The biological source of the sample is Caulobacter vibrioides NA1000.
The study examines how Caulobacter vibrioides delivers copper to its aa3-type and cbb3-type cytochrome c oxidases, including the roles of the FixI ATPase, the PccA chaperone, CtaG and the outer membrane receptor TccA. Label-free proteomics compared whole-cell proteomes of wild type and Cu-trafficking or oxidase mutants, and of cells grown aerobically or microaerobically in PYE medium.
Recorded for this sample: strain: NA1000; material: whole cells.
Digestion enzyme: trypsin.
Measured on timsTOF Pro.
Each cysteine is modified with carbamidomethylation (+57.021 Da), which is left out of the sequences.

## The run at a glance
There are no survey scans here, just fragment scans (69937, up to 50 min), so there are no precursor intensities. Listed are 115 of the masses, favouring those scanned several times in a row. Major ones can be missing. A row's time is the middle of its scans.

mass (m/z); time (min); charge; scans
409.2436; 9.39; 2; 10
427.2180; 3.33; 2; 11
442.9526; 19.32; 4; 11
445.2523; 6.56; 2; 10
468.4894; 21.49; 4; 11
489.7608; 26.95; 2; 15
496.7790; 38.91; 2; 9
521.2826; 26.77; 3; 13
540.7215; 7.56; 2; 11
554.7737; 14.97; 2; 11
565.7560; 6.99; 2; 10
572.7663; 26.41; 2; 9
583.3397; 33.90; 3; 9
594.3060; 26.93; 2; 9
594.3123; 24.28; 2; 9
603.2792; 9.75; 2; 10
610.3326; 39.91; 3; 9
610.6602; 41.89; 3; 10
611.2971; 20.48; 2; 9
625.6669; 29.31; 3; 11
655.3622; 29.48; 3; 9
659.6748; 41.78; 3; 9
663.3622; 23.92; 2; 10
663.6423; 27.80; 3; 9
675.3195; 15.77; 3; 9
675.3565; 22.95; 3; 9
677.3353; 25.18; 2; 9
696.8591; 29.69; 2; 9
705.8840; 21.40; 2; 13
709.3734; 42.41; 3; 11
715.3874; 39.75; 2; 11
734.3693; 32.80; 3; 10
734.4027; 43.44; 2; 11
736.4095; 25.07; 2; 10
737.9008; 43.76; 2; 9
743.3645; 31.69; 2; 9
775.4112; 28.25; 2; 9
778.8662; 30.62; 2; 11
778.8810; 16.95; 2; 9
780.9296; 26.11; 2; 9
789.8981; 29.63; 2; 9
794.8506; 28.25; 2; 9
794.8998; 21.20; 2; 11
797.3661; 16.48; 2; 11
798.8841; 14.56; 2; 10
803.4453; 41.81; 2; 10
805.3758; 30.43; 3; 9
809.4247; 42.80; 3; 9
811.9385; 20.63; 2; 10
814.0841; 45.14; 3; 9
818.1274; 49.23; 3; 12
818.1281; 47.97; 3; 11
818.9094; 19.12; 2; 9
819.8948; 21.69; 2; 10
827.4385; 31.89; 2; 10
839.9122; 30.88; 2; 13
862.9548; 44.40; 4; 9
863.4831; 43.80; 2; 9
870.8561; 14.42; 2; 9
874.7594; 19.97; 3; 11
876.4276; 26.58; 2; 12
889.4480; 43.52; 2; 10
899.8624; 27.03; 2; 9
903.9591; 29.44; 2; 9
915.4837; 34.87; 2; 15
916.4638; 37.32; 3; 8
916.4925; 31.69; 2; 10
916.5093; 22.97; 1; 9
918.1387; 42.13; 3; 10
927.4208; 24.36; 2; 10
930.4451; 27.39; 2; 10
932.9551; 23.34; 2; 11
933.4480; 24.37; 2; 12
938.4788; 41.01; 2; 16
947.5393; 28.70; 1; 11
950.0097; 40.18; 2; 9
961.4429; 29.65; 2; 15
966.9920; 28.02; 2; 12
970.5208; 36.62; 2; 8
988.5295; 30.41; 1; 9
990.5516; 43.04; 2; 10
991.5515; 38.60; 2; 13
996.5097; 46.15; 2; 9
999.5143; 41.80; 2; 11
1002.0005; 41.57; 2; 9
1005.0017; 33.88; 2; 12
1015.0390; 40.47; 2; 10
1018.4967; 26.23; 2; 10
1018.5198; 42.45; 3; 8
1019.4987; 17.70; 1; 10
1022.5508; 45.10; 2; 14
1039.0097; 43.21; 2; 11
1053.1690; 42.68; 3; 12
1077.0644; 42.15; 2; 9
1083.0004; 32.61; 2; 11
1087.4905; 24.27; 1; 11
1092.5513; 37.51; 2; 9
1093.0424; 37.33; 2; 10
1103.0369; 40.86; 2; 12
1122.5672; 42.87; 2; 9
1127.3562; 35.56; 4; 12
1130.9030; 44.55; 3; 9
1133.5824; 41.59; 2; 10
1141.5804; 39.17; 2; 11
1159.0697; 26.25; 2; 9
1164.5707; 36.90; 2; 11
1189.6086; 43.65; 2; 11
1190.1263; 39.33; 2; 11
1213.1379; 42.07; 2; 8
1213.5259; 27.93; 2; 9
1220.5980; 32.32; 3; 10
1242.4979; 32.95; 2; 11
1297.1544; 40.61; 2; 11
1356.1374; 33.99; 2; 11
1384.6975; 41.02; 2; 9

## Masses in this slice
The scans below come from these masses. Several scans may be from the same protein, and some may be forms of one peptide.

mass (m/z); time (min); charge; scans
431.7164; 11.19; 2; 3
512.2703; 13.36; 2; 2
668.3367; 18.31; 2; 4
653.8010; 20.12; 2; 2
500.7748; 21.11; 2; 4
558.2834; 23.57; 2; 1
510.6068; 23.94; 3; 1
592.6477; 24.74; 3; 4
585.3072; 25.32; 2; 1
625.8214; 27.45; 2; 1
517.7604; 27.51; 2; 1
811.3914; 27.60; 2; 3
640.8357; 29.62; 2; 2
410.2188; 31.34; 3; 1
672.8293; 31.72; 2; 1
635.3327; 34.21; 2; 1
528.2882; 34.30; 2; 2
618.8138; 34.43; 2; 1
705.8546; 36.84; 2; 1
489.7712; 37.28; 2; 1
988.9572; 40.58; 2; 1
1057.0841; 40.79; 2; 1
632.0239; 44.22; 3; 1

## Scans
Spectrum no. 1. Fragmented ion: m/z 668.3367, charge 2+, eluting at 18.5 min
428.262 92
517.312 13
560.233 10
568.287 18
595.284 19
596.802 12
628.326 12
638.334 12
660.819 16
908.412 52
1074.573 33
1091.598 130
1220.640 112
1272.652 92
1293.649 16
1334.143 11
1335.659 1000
Leading candidate: DEPPRTPDGPVR
Match probability: 90%
Lower-ranked matches: none found
Protein: Uncharacterized protein (CCNA_00877, A0A0H3C4U2)
Interpreted peaks:
428.262	y_4
595.284	b_5
908.412	b_8
1074.573	y_10-17
1091.598	y_10
1220.640	y_11
1335.659	prec

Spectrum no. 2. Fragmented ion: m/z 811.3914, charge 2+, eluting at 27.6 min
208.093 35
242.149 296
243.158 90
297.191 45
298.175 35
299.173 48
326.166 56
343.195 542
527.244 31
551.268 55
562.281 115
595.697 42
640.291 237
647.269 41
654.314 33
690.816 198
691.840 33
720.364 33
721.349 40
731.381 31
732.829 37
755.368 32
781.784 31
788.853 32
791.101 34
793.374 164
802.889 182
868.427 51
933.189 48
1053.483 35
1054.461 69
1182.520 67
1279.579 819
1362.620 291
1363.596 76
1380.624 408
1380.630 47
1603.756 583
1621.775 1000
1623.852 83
Leading candidate: IQTPEGEFSAEQASK
Match probability: 99%
Lower-ranked matches: none found
Protein: beta-glucosidase (CCNA_03149, A0A0H3CBJ4)
Interpreted peaks:
242.149	b_2
326.166	b_3-17
343.195	b_3
527.244	y_10^2+
562.281	y_5
640.291	y_12^2+
647.269	int PEGEFS
690.816	y_13^2+
1053.483	y_10
1182.520	y_11
1279.579	y_12
1362.620	y_13-18
1363.596	y_13-17
1380.630	y_13
1621.775	prec

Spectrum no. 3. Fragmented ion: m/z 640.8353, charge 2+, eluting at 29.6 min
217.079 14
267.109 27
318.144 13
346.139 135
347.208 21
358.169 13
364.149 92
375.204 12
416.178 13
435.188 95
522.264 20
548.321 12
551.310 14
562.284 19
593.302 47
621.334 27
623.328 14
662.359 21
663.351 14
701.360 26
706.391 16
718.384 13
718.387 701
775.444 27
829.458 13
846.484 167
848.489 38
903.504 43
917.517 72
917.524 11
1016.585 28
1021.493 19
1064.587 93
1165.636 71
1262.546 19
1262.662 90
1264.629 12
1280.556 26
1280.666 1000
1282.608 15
Leading candidate: DTFAKPVFAER
Match probability: 99%
Lower-ranked matches: none found
Protein: Conserved hypothetical secreted protein (CCNA_03780, A0A0H3CD68)
Interpreted peaks:
217.079	b_2
346.139	b_3-18
347.208	int FAK
358.169	y_3-17
364.149	b_3
435.188	b_4
522.264	y_4
621.334	y_5
701.360	y_6-17
718.387	y_6
829.458	y_7-17
846.484	y_7
917.517	y_8
1064.587	y_9
1165.636	y_10
1280.666	prec

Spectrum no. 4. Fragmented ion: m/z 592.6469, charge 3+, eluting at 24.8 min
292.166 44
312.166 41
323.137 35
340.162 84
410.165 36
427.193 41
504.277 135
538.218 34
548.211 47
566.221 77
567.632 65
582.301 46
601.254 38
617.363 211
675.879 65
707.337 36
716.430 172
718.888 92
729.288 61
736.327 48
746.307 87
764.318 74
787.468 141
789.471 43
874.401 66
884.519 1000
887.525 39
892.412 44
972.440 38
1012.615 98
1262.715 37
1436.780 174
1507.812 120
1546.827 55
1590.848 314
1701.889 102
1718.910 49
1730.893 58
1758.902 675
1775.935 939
Leading candidate: GQT[-18.0106]ASSSYKPAVLSNGVK
Match probability: 85%
Lower-ranked matches: none found
Protein: Elongation factor P (efp, B8H1A0)
Interpreted peaks:
292.166	int YK
312.166	a_4
323.137	b_4-17
340.162	b_4
410.165	b_5-17
427.193	b_5
504.277	y_5
601.254	b_7
617.363	y_6
716.430	y_7
718.888	y_14^2+
736.327	a_8
746.307	b_8-18
764.318	b_8
787.468	y_8
874.401	b_9-18
884.519	y_9
892.412	b_9
972.440	b_10-17
1012.615	y_10
1262.715	y_12
1436.780	y_14
1507.812	y_15
1590.848	y_16
1701.889	y_17-17
1718.910	y_17
1775.935	prec

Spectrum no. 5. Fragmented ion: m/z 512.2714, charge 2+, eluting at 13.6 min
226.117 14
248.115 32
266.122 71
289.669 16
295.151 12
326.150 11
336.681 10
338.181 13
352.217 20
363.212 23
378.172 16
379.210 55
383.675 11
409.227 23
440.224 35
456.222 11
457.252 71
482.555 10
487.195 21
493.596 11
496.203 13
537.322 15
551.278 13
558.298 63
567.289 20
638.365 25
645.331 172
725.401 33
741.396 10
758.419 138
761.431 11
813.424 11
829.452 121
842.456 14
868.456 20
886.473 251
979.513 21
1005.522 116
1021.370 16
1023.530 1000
Leading candidate: HGALSTPQGR
Match probability: 99%
Lower-ranked matches: none found
Protein: histidine kinase (CCNA_00665, A0A0H3C5B0)
Interpreted peaks:
226.117	int PQ
248.115	b_3-18
266.122	b_3
379.210	b_4
440.224	y_4-17
457.252	y_4
558.298	y_5
567.289	b_6
645.331	y_6
741.396	y_7-17
758.419	y_7
829.452	y_8
868.456	y_9-18
886.473	y_9
1023.530	prec

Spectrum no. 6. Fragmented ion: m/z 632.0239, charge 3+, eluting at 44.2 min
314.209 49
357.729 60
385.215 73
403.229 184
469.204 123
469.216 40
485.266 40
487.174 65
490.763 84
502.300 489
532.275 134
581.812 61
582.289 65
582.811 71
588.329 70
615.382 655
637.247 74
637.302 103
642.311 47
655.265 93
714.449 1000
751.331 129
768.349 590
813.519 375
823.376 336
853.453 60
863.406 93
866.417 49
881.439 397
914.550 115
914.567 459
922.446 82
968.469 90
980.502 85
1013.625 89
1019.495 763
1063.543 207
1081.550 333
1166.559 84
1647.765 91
Leading candidate: LPAANDADLVTVVLVQGAK
Match probability: 99%
Lower-ranked matches: none found
Protein: Conserved hypothetical secreted protein (CCNA_03780, A0A0H3CD68)
Interpreted peaks:
314.209	int LVT
357.729	y_7^2+
403.229	y_4
469.204	int PAAND
485.266	y_5-17
502.300	y_5
582.289	b_6
615.382	y_6
714.449	y_7
751.331	b_8-17
768.349	b_8
813.519	y_8
881.439	b_9
914.567	y_9
980.502	b_10
1013.625	y_10
1063.543	b_11-18
1081.550	b_11

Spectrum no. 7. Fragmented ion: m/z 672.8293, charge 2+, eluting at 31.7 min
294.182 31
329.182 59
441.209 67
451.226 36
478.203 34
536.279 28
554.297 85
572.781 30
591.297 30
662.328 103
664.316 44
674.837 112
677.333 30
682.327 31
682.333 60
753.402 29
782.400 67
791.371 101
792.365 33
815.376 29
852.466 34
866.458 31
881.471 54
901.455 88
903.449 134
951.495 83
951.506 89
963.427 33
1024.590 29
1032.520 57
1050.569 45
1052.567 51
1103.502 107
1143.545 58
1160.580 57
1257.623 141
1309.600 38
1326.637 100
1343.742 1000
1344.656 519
Leading candidate: SPQQIEALDMGR
Match probability: 99%
Lower-ranked matches: none found
Protein: UPF0262 protein CCNA_02430 (CCNA_02430, B8GZA6)
Interpreted peaks:
441.209	b_4
478.203	y_4
536.279	b_5-18
554.297	b_5
591.297	y_5
662.328	y_6
664.316	prec-17^2+
791.371	y_7
1032.520	y_9
1143.545	y_10-17
1160.580	y_10
1257.623	y_11
1344.656	prec

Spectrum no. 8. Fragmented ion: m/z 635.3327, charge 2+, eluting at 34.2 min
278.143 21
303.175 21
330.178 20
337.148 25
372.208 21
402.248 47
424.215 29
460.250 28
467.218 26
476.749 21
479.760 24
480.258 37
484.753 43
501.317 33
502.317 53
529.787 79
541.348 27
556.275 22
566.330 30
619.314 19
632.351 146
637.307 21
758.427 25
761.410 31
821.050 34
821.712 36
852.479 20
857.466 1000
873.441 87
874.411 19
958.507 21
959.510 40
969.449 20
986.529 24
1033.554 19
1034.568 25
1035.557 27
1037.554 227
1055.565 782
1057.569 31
Leading candidate: DVPTPQMVVAGR
Match probability: 99%
Lower-ranked matches: none found
Protein: Conserved hypothetical secreted protein (CCNA_03780, A0A0H3CD68)
Interpreted peaks:
303.175	y_3
402.248	y_4
424.215	int PTPQ
479.760	y_9^2+
501.317	y_5
632.351	y_6
857.466	y_8
958.507	y_9
1037.554	y_10-18
1055.565	y_10

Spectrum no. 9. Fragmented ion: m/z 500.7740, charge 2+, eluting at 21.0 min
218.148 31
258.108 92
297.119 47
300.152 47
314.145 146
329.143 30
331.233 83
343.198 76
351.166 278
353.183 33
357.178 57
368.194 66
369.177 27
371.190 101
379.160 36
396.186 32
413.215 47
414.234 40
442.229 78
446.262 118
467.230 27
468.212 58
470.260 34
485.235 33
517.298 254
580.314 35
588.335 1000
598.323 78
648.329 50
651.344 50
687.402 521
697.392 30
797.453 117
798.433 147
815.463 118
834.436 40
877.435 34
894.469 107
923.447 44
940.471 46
Leading candidate: ANQVAADLAK
Match probability: 99%
Lower-ranked matches: none found
Protein: Conserved hypothetical secreted protein (CCNA_03780, A0A0H3CD68)
Interpreted peaks:
218.148	y_2
258.108	int AAD
297.119	b_3-17
314.145	b_3
331.233	y_3
357.178	int VAAD
371.190	int AADL
396.186	b_4-17
413.215	b_4
446.262	y_4
467.230	b_5-17
517.298	y_5
588.335	y_6
687.402	y_7
797.453	y_8-18
798.433	y_8-17
815.463	y_8

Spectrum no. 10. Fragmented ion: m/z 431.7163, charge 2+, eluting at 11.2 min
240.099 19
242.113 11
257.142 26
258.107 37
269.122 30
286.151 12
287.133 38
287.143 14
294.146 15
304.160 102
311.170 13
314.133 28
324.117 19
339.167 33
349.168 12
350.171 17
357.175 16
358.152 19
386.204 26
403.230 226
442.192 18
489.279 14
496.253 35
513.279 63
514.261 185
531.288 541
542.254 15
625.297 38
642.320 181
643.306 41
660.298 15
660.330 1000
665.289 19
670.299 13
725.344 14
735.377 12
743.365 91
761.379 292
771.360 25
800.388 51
Leading candidate: TTEQVER
Match probability: 99%
Lower-ranked matches: none found
Protein: Elongation factor P (efp, B8H1A0)
Interpreted peaks:
240.099	int EQ-18
257.142	y_4-18^2+
258.107	int EQ
286.151	y_2-18
287.133	y_2-17
304.160	y_2
314.133	b_3-18
339.167	int EQV-18
357.175	int EQV
386.204	y_3-17
403.230	y_3
442.192	b_4-18
513.279	y_4-18
514.261	y_4-17
531.288	y_4
642.320	y_5-18
643.306	y_5-17
660.330	y_5
670.299	b_6-18
743.365	y_6-18
761.379	y_6

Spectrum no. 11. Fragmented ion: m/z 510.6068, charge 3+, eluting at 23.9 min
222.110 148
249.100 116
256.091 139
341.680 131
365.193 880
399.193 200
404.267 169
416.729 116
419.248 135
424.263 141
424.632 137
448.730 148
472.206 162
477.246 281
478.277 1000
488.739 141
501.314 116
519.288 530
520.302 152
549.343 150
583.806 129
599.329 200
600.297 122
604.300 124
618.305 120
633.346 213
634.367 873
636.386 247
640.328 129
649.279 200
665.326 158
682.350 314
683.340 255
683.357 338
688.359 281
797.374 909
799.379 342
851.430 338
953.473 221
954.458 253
Leading candidate: HQVLVGVDYDKTR
Match probability: 99%
Lower-ranked matches: none found
Protein: Ferrichrome-iron receptor (CCNA_01856, A0A0H3C999)
Interpreted peaks:
249.100	b_2-17
341.680	y_5^2+
365.193	b_3
399.193	y_6^2+
448.730	y_7^2+
478.277	b_4
519.288	y_4
634.367	b_6
665.326	y_5-17
682.350	y_5
688.359	y_12-17^2+
797.374	y_6
953.473	y_8

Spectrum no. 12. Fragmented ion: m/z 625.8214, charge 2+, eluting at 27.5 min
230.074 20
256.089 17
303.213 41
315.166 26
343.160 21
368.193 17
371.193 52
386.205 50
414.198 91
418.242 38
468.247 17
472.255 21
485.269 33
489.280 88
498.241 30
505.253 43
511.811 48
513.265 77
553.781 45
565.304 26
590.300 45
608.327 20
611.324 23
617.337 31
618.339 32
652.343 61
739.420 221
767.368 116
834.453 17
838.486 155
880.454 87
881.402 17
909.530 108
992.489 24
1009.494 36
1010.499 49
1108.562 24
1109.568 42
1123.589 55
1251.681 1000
Leading candidate: AAVELDSFDRK
Match probability: 99%
Lower-ranked matches: none found
Protein: AsnC-family transcriptional regulator (CCNA_03688, A0A0H3CFN2)
Interpreted peaks:
303.213	y_2
371.193	b_4
418.242	y_3
505.253	y_8^2+
565.304	y_4
590.300	y_10^2+
652.343	y_5
767.368	y_6
880.454	y_7
1009.494	y_8
1108.562	y_9

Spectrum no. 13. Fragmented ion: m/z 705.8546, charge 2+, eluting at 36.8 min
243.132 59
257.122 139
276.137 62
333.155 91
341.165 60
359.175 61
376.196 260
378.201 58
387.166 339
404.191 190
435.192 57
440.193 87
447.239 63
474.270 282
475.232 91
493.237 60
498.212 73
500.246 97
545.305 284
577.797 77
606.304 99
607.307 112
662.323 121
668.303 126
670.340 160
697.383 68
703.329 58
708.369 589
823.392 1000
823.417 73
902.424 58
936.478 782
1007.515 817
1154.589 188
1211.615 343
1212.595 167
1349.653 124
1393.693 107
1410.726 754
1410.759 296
Leading candidate: AQGFALDYAEAVR
Match probability: 99%
Lower-ranked matches: none found
Protein: beta-glucosidase (CCNA_03149, A0A0H3CBJ4)
Interpreted peaks:
257.122	b_3
276.137	int GFA
333.155	int QGF
376.196	a_4
387.166	b_4-17
404.191	b_4
447.239	a_5
474.270	y_4
475.232	b_5
545.305	y_5
577.797	y_10^2+
606.304	y_11^2+
670.340	y_12^2+
703.329	b_7
708.369	y_6
823.392	y_7
936.478	y_8
1007.515	y_9
1154.589	y_10
1211.615	y_11

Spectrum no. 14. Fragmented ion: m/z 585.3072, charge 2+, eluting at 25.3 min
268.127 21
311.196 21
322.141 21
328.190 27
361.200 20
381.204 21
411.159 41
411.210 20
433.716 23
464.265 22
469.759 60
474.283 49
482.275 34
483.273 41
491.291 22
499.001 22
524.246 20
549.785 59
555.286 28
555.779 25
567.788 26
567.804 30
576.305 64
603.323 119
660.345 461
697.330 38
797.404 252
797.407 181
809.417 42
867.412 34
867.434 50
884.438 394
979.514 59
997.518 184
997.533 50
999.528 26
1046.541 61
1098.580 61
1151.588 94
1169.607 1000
Leading candidate: ATLSHGEIWR
Match probability: 99%
Lower-ranked matches: none found
Protein: LexA-related transcriptional repressor (CCNA_00080, A0A0H3C567)
Interpreted peaks:
361.200	y_2
411.159	int SHGE
433.716	y_7-18^2+
474.283	y_3
549.785	y_9^2+
576.305	prec-18^2+
603.323	y_4
660.345	y_5
797.404	y_6
809.417	b_8
867.412	y_7-17
884.438	y_7
979.514	y_8-18
997.518	y_8
1098.580	y_9
1169.607	prec

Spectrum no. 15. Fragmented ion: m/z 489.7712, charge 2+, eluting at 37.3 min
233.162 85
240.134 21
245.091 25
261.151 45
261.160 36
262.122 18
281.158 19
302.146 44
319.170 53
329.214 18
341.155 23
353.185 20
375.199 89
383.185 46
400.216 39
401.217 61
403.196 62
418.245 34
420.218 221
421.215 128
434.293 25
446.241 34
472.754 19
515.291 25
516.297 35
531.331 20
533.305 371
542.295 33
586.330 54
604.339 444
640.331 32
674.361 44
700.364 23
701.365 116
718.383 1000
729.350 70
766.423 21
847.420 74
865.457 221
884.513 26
Leading candidate: M[+15.9949]KVAASSLR
Match probability: 70%
Lower-ranked matches: none found
Protein: Elongation factor P (efp, B8H1A0), if the peptide is right
Interpreted peaks:
375.199	b_3
418.245	a_4
446.241	b_4
515.291	y_5-18
533.305	y_5
586.330	y_6-18
604.339	y_6

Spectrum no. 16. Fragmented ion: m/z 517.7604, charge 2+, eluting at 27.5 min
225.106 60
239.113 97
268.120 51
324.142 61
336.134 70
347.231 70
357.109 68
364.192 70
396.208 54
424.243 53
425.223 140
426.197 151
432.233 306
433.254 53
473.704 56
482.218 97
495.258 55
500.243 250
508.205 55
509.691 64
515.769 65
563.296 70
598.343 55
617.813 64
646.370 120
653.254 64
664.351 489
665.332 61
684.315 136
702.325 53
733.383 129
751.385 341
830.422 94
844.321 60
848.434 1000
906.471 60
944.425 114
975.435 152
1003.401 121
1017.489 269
Leading candidate: WPSTESLSK
Match probability: 99%
Lower-ranked matches: none found
Protein: LexA-related transcriptional repressor (CCNA_00080, A0A0H3C567)
Interpreted peaks:
347.231	y_3
563.296	y_5
664.351	y_6
733.383	y_7-18
751.385	y_7
830.422	y_8-18
848.434	y_8

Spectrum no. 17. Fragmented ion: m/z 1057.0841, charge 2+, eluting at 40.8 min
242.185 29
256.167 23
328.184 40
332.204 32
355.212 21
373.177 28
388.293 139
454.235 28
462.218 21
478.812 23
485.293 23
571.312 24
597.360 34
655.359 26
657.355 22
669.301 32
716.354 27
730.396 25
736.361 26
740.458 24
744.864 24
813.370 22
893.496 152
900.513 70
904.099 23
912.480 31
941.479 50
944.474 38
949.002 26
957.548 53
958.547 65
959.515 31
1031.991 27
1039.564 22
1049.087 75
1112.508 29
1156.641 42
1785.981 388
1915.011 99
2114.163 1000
Leading candidate: VVEPGDFSILVGPNSVDLKK
Match probability: 90%
Lower-ranked matches: none found
Protein: beta-glucosidase (CCNA_03149, A0A0H3CBJ4)
Interpreted peaks:
328.184	b_3
388.293	y_3
813.370	b_8-18
893.496	y_17^2+
900.513	y_8
944.474	b_9
949.002	y_18-18^2+
957.548	y_9
1039.564	b_10-18
1156.641	b_11
1785.981	y_17
1915.011	y_18

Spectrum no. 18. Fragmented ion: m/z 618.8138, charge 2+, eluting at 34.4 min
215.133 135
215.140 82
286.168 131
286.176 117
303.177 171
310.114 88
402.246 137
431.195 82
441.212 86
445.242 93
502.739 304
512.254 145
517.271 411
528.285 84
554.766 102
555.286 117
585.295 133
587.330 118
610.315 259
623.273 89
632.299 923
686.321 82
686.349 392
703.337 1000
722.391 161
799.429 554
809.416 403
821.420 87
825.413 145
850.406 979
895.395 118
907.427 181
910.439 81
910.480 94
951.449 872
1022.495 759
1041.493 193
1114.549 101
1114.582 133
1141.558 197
Leading candidate: TLATFADDVAGR
Match probability: 99%
Lower-ranked matches: none found
Protein: histidine kinase (CCNA_00665, A0A0H3C5B0)
Interpreted peaks:
215.140	b_2
286.176	b_3
303.177	y_3
402.246	y_4
502.739	y_10-18^2+
517.271	y_5
632.299	y_6
703.337	y_7
850.406	y_8
951.449	y_9
1022.495	y_10

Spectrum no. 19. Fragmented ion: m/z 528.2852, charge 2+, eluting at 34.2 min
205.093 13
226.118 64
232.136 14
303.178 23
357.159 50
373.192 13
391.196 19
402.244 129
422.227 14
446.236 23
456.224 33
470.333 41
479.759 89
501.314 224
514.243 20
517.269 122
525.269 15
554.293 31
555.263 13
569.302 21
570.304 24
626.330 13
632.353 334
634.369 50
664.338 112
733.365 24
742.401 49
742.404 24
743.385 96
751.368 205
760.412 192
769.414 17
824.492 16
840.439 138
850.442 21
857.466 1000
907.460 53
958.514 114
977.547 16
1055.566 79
Against scan 8, the neutral mass is about 214.10 Da lighter. The peaks in common include that scan's y_3, y_4, y_5, y_6, y_8, y_9 and y_9^2+.
Leading candidate: PTPQMVVAGR
Match probability: 99%
Lower-ranked matches: none found
Protein: Conserved hypothetical secreted protein (CCNA_03780, A0A0H3CD68)
Interpreted peaks:
226.118	int PQ
303.178	y_3
357.159	int PQM
402.244	y_4
456.224	int PQMV
479.759	y_9^2+
501.314	y_5
555.263	b_5
626.330	int PQMVVA
632.353	y_6
743.385	y_7-17
760.412	y_7
840.439	y_8-17
857.466	y_8
958.514	y_9
1055.566	prec

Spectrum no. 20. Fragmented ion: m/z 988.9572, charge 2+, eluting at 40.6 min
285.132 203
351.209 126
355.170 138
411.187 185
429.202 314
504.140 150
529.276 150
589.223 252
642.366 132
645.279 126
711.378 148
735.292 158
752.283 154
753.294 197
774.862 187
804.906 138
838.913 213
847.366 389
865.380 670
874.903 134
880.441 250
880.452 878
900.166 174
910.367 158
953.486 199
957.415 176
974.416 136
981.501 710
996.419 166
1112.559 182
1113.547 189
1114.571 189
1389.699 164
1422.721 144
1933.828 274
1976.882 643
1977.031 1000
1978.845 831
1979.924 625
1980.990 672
Leading candidate: EVAECYLMTGGSDYLLR
Match probability: 90%
Lower-ranked matches: none found
Protein: AsnC-family transcriptional regulator (CCNA_03688, A0A0H3CFN2)
Interpreted peaks:
411.187	b_4-18
429.202	b_4
589.223	b_5
752.283	b_6
774.862	y_13^2+
847.366	b_7-18
865.380	b_7
874.903	y_15^2+
880.452	y_8
981.501	y_9
996.419	b_8
1112.559	y_10

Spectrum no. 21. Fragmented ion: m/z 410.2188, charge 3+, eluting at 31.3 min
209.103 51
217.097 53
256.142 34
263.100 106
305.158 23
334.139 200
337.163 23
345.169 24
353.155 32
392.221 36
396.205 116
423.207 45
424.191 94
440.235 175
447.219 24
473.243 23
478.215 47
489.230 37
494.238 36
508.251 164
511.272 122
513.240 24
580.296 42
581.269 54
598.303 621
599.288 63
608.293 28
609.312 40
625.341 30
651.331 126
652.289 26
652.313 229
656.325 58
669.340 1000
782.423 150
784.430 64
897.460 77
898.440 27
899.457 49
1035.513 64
Leading candidate: LAFDIASAGHAR
Match probability: 99%
Lower-ranked matches: none found
Protein: UPF0262 protein CCNA_02430 (CCNA_02430, B8GZA6)
Interpreted peaks:
209.103	int HA
256.142	y_5^2+
263.100	int FD
334.139	int AFD
337.163	int AGHA
353.155	int SAGH
423.207	y_4-17
440.235	y_4
447.219	b_4
511.272	y_5
580.296	y_6-18
598.303	y_6
651.331	y_7-18
652.313	y_7-17
669.340	y_7
782.423	y_8

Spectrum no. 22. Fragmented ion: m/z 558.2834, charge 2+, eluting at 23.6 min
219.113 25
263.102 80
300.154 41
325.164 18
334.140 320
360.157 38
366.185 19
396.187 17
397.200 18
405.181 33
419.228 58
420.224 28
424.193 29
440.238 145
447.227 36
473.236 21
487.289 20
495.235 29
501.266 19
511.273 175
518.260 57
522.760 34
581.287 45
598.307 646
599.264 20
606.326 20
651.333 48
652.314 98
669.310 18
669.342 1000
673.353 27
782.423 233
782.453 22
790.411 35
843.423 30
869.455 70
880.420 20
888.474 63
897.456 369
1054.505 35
Compared with scan 21, this peptide measures about 113.08 Da lighter. Recurring here: scan 21's y_4, y_5, y_6, y_7 and y_8. Shifted by that mass: scan 21's b_4 to 334.140 (b_3 here).
Leading candidate: AFDIASAGHAR
Match probability: 99%
Lower-ranked matches: none found
Protein: UPF0262 protein CCNA_02430 (CCNA_02430, B8GZA6)
Interpreted peaks:
219.113	b_2
263.102	int FD
300.154	int DIA
334.140	b_3
366.185	y_3-17
419.228	a_4
440.238	y_4
447.227	b_4
511.273	y_5
518.260	b_5
522.760	y_10^2+
581.287	y_6-17
598.307	y_6
651.333	y_7-18
652.314	y_7-17
669.342	y_7
782.423	y_8
880.420	y_9-17
897.456	y_9

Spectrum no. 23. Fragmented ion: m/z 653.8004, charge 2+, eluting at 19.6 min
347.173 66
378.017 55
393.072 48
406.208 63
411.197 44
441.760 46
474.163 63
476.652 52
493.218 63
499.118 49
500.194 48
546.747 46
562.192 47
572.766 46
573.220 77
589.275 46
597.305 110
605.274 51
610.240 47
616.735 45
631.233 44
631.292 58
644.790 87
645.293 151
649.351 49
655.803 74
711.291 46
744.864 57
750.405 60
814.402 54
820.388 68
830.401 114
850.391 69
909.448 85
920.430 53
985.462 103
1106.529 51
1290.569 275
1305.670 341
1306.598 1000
Leading candidate: EAWADHHLGDR
Match probability: 99%
Lower-ranked matches: none found
Protein: beta-glucosidase (CCNA_03149, A0A0H3CBJ4)
Interpreted peaks:
347.173	y_3
573.220	b_5
589.275	y_10^2+
597.305	y_5
644.790	prec-18^2+
645.293	prec-17^2+
920.430	y_8
1106.529	y_9

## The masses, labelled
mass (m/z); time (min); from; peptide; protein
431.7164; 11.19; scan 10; TTEQVER; efp
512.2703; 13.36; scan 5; HGALSTPQGR; histidine kinase (A0A0H3C5B0)
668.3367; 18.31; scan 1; DEPPRTPDGPVR; Uncharacterized protein (A0A0H3C4U2)
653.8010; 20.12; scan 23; EAWADHHLGDR; beta-glucosidase (A0A0H3CBJ4)
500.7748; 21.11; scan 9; ANQVAADLAK; Conserved hypothetical secreted protein (A0A0H3CD68)
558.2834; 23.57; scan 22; AFDIASAGHAR; CCNA_02430
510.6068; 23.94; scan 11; HQVLVGVDYDKTR; Ferrichrome-iron receptor (A0A0H3C999)
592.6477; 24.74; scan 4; GQT[-18.0106]ASSSYKPAVLSNGVK; efp
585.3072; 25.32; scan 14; ATLSHGEIWR; LexA-related transcriptional repressor (A0A0H3C567)
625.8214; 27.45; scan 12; AAVELDSFDRK; AsnC-family transcriptional regulator (A0A0H3CFN2)
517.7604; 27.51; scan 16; WPSTESLSK; LexA-related transcriptional repressor (A0A0H3C567)
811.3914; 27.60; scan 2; IQTPEGEFSAEQASK; beta-glucosidase (A0A0H3CBJ4)
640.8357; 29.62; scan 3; DTFAKPVFAER; Conserved hypothetical secreted protein (A0A0H3CD68)
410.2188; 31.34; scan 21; LAFDIASAGHAR; CCNA_02430
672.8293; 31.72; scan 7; SPQQIEALDMGR; CCNA_02430
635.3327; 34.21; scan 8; DVPTPQMVVAGR; Conserved hypothetical secreted protein (A0A0H3CD68)
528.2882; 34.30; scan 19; PTPQMVVAGR; Conserved hypothetical secreted protein (A0A0H3CD68)
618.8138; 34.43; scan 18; TLATFADDVAGR; histidine kinase (A0A0H3C5B0)
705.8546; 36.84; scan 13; AQGFALDYAEAVR; beta-glucosidase (A0A0H3CBJ4)
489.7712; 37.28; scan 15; M[+15.9949]KVAASSLR (uncertain); efp, if the peptide is right
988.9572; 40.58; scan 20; EVAECYLMTGGSDYLLR; AsnC-family transcriptional regulator (A0A0H3CFN2)
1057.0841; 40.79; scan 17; VVEPGDFSILVGPNSVDLKK; beta-glucosidase (A0A0H3CBJ4)
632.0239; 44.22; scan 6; LPAANDADLVTVVLVQGAK; Conserved hypothetical secreted protein (A0A0H3CD68)

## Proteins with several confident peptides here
- Scans 2, 13, 17 and 23: 4 peptides of beta-glucosidase (CCNA_03149, A0A0H3CBJ4). These scans cover residues 79-93, 502-514, 564-574 and 781-800 of its 806 residues.
- Scans 3, 6, 8, 9 and 19: 5 peptides of Conserved hypothetical secreted protein (CCNA_03780, A0A0H3CD68). These scans cover residues 49-58, 79-89, 101-112 and 210-228 of its 244 residues.
- Scans 4 and 10: 2 peptides of Elongation factor P (efp, B8H1A0). These scans cover residues 57-63 and 143-160 of its 188 residues. Scan 15 may belong here too.
- Scans 5 and 18: 2 peptides of histidine kinase (CCNA_00665, A0A0H3C5B0). These scans cover residues 250-261 and 293-302 of its 381 residues.
- Scans 7, 21 and 22: 3 peptides of UPF0262 protein CCNA_02430 (CCNA_02430, B8GZA6). These scans cover residues 66-77 and 108-119 of its 159 residues.
- Scans 12 and 20: 2 peptides of AsnC-family transcriptional regulator (CCNA_03688, A0A0H3CFN2). These scans cover residues 4-14 and 98-114 of its 157 residues.
- Scans 14 and 16: 2 peptides of LexA-related transcriptional repressor (CCNA_00080, A0A0H3C567). These scans cover residues 2-11 and 53-61 of its 213 residues.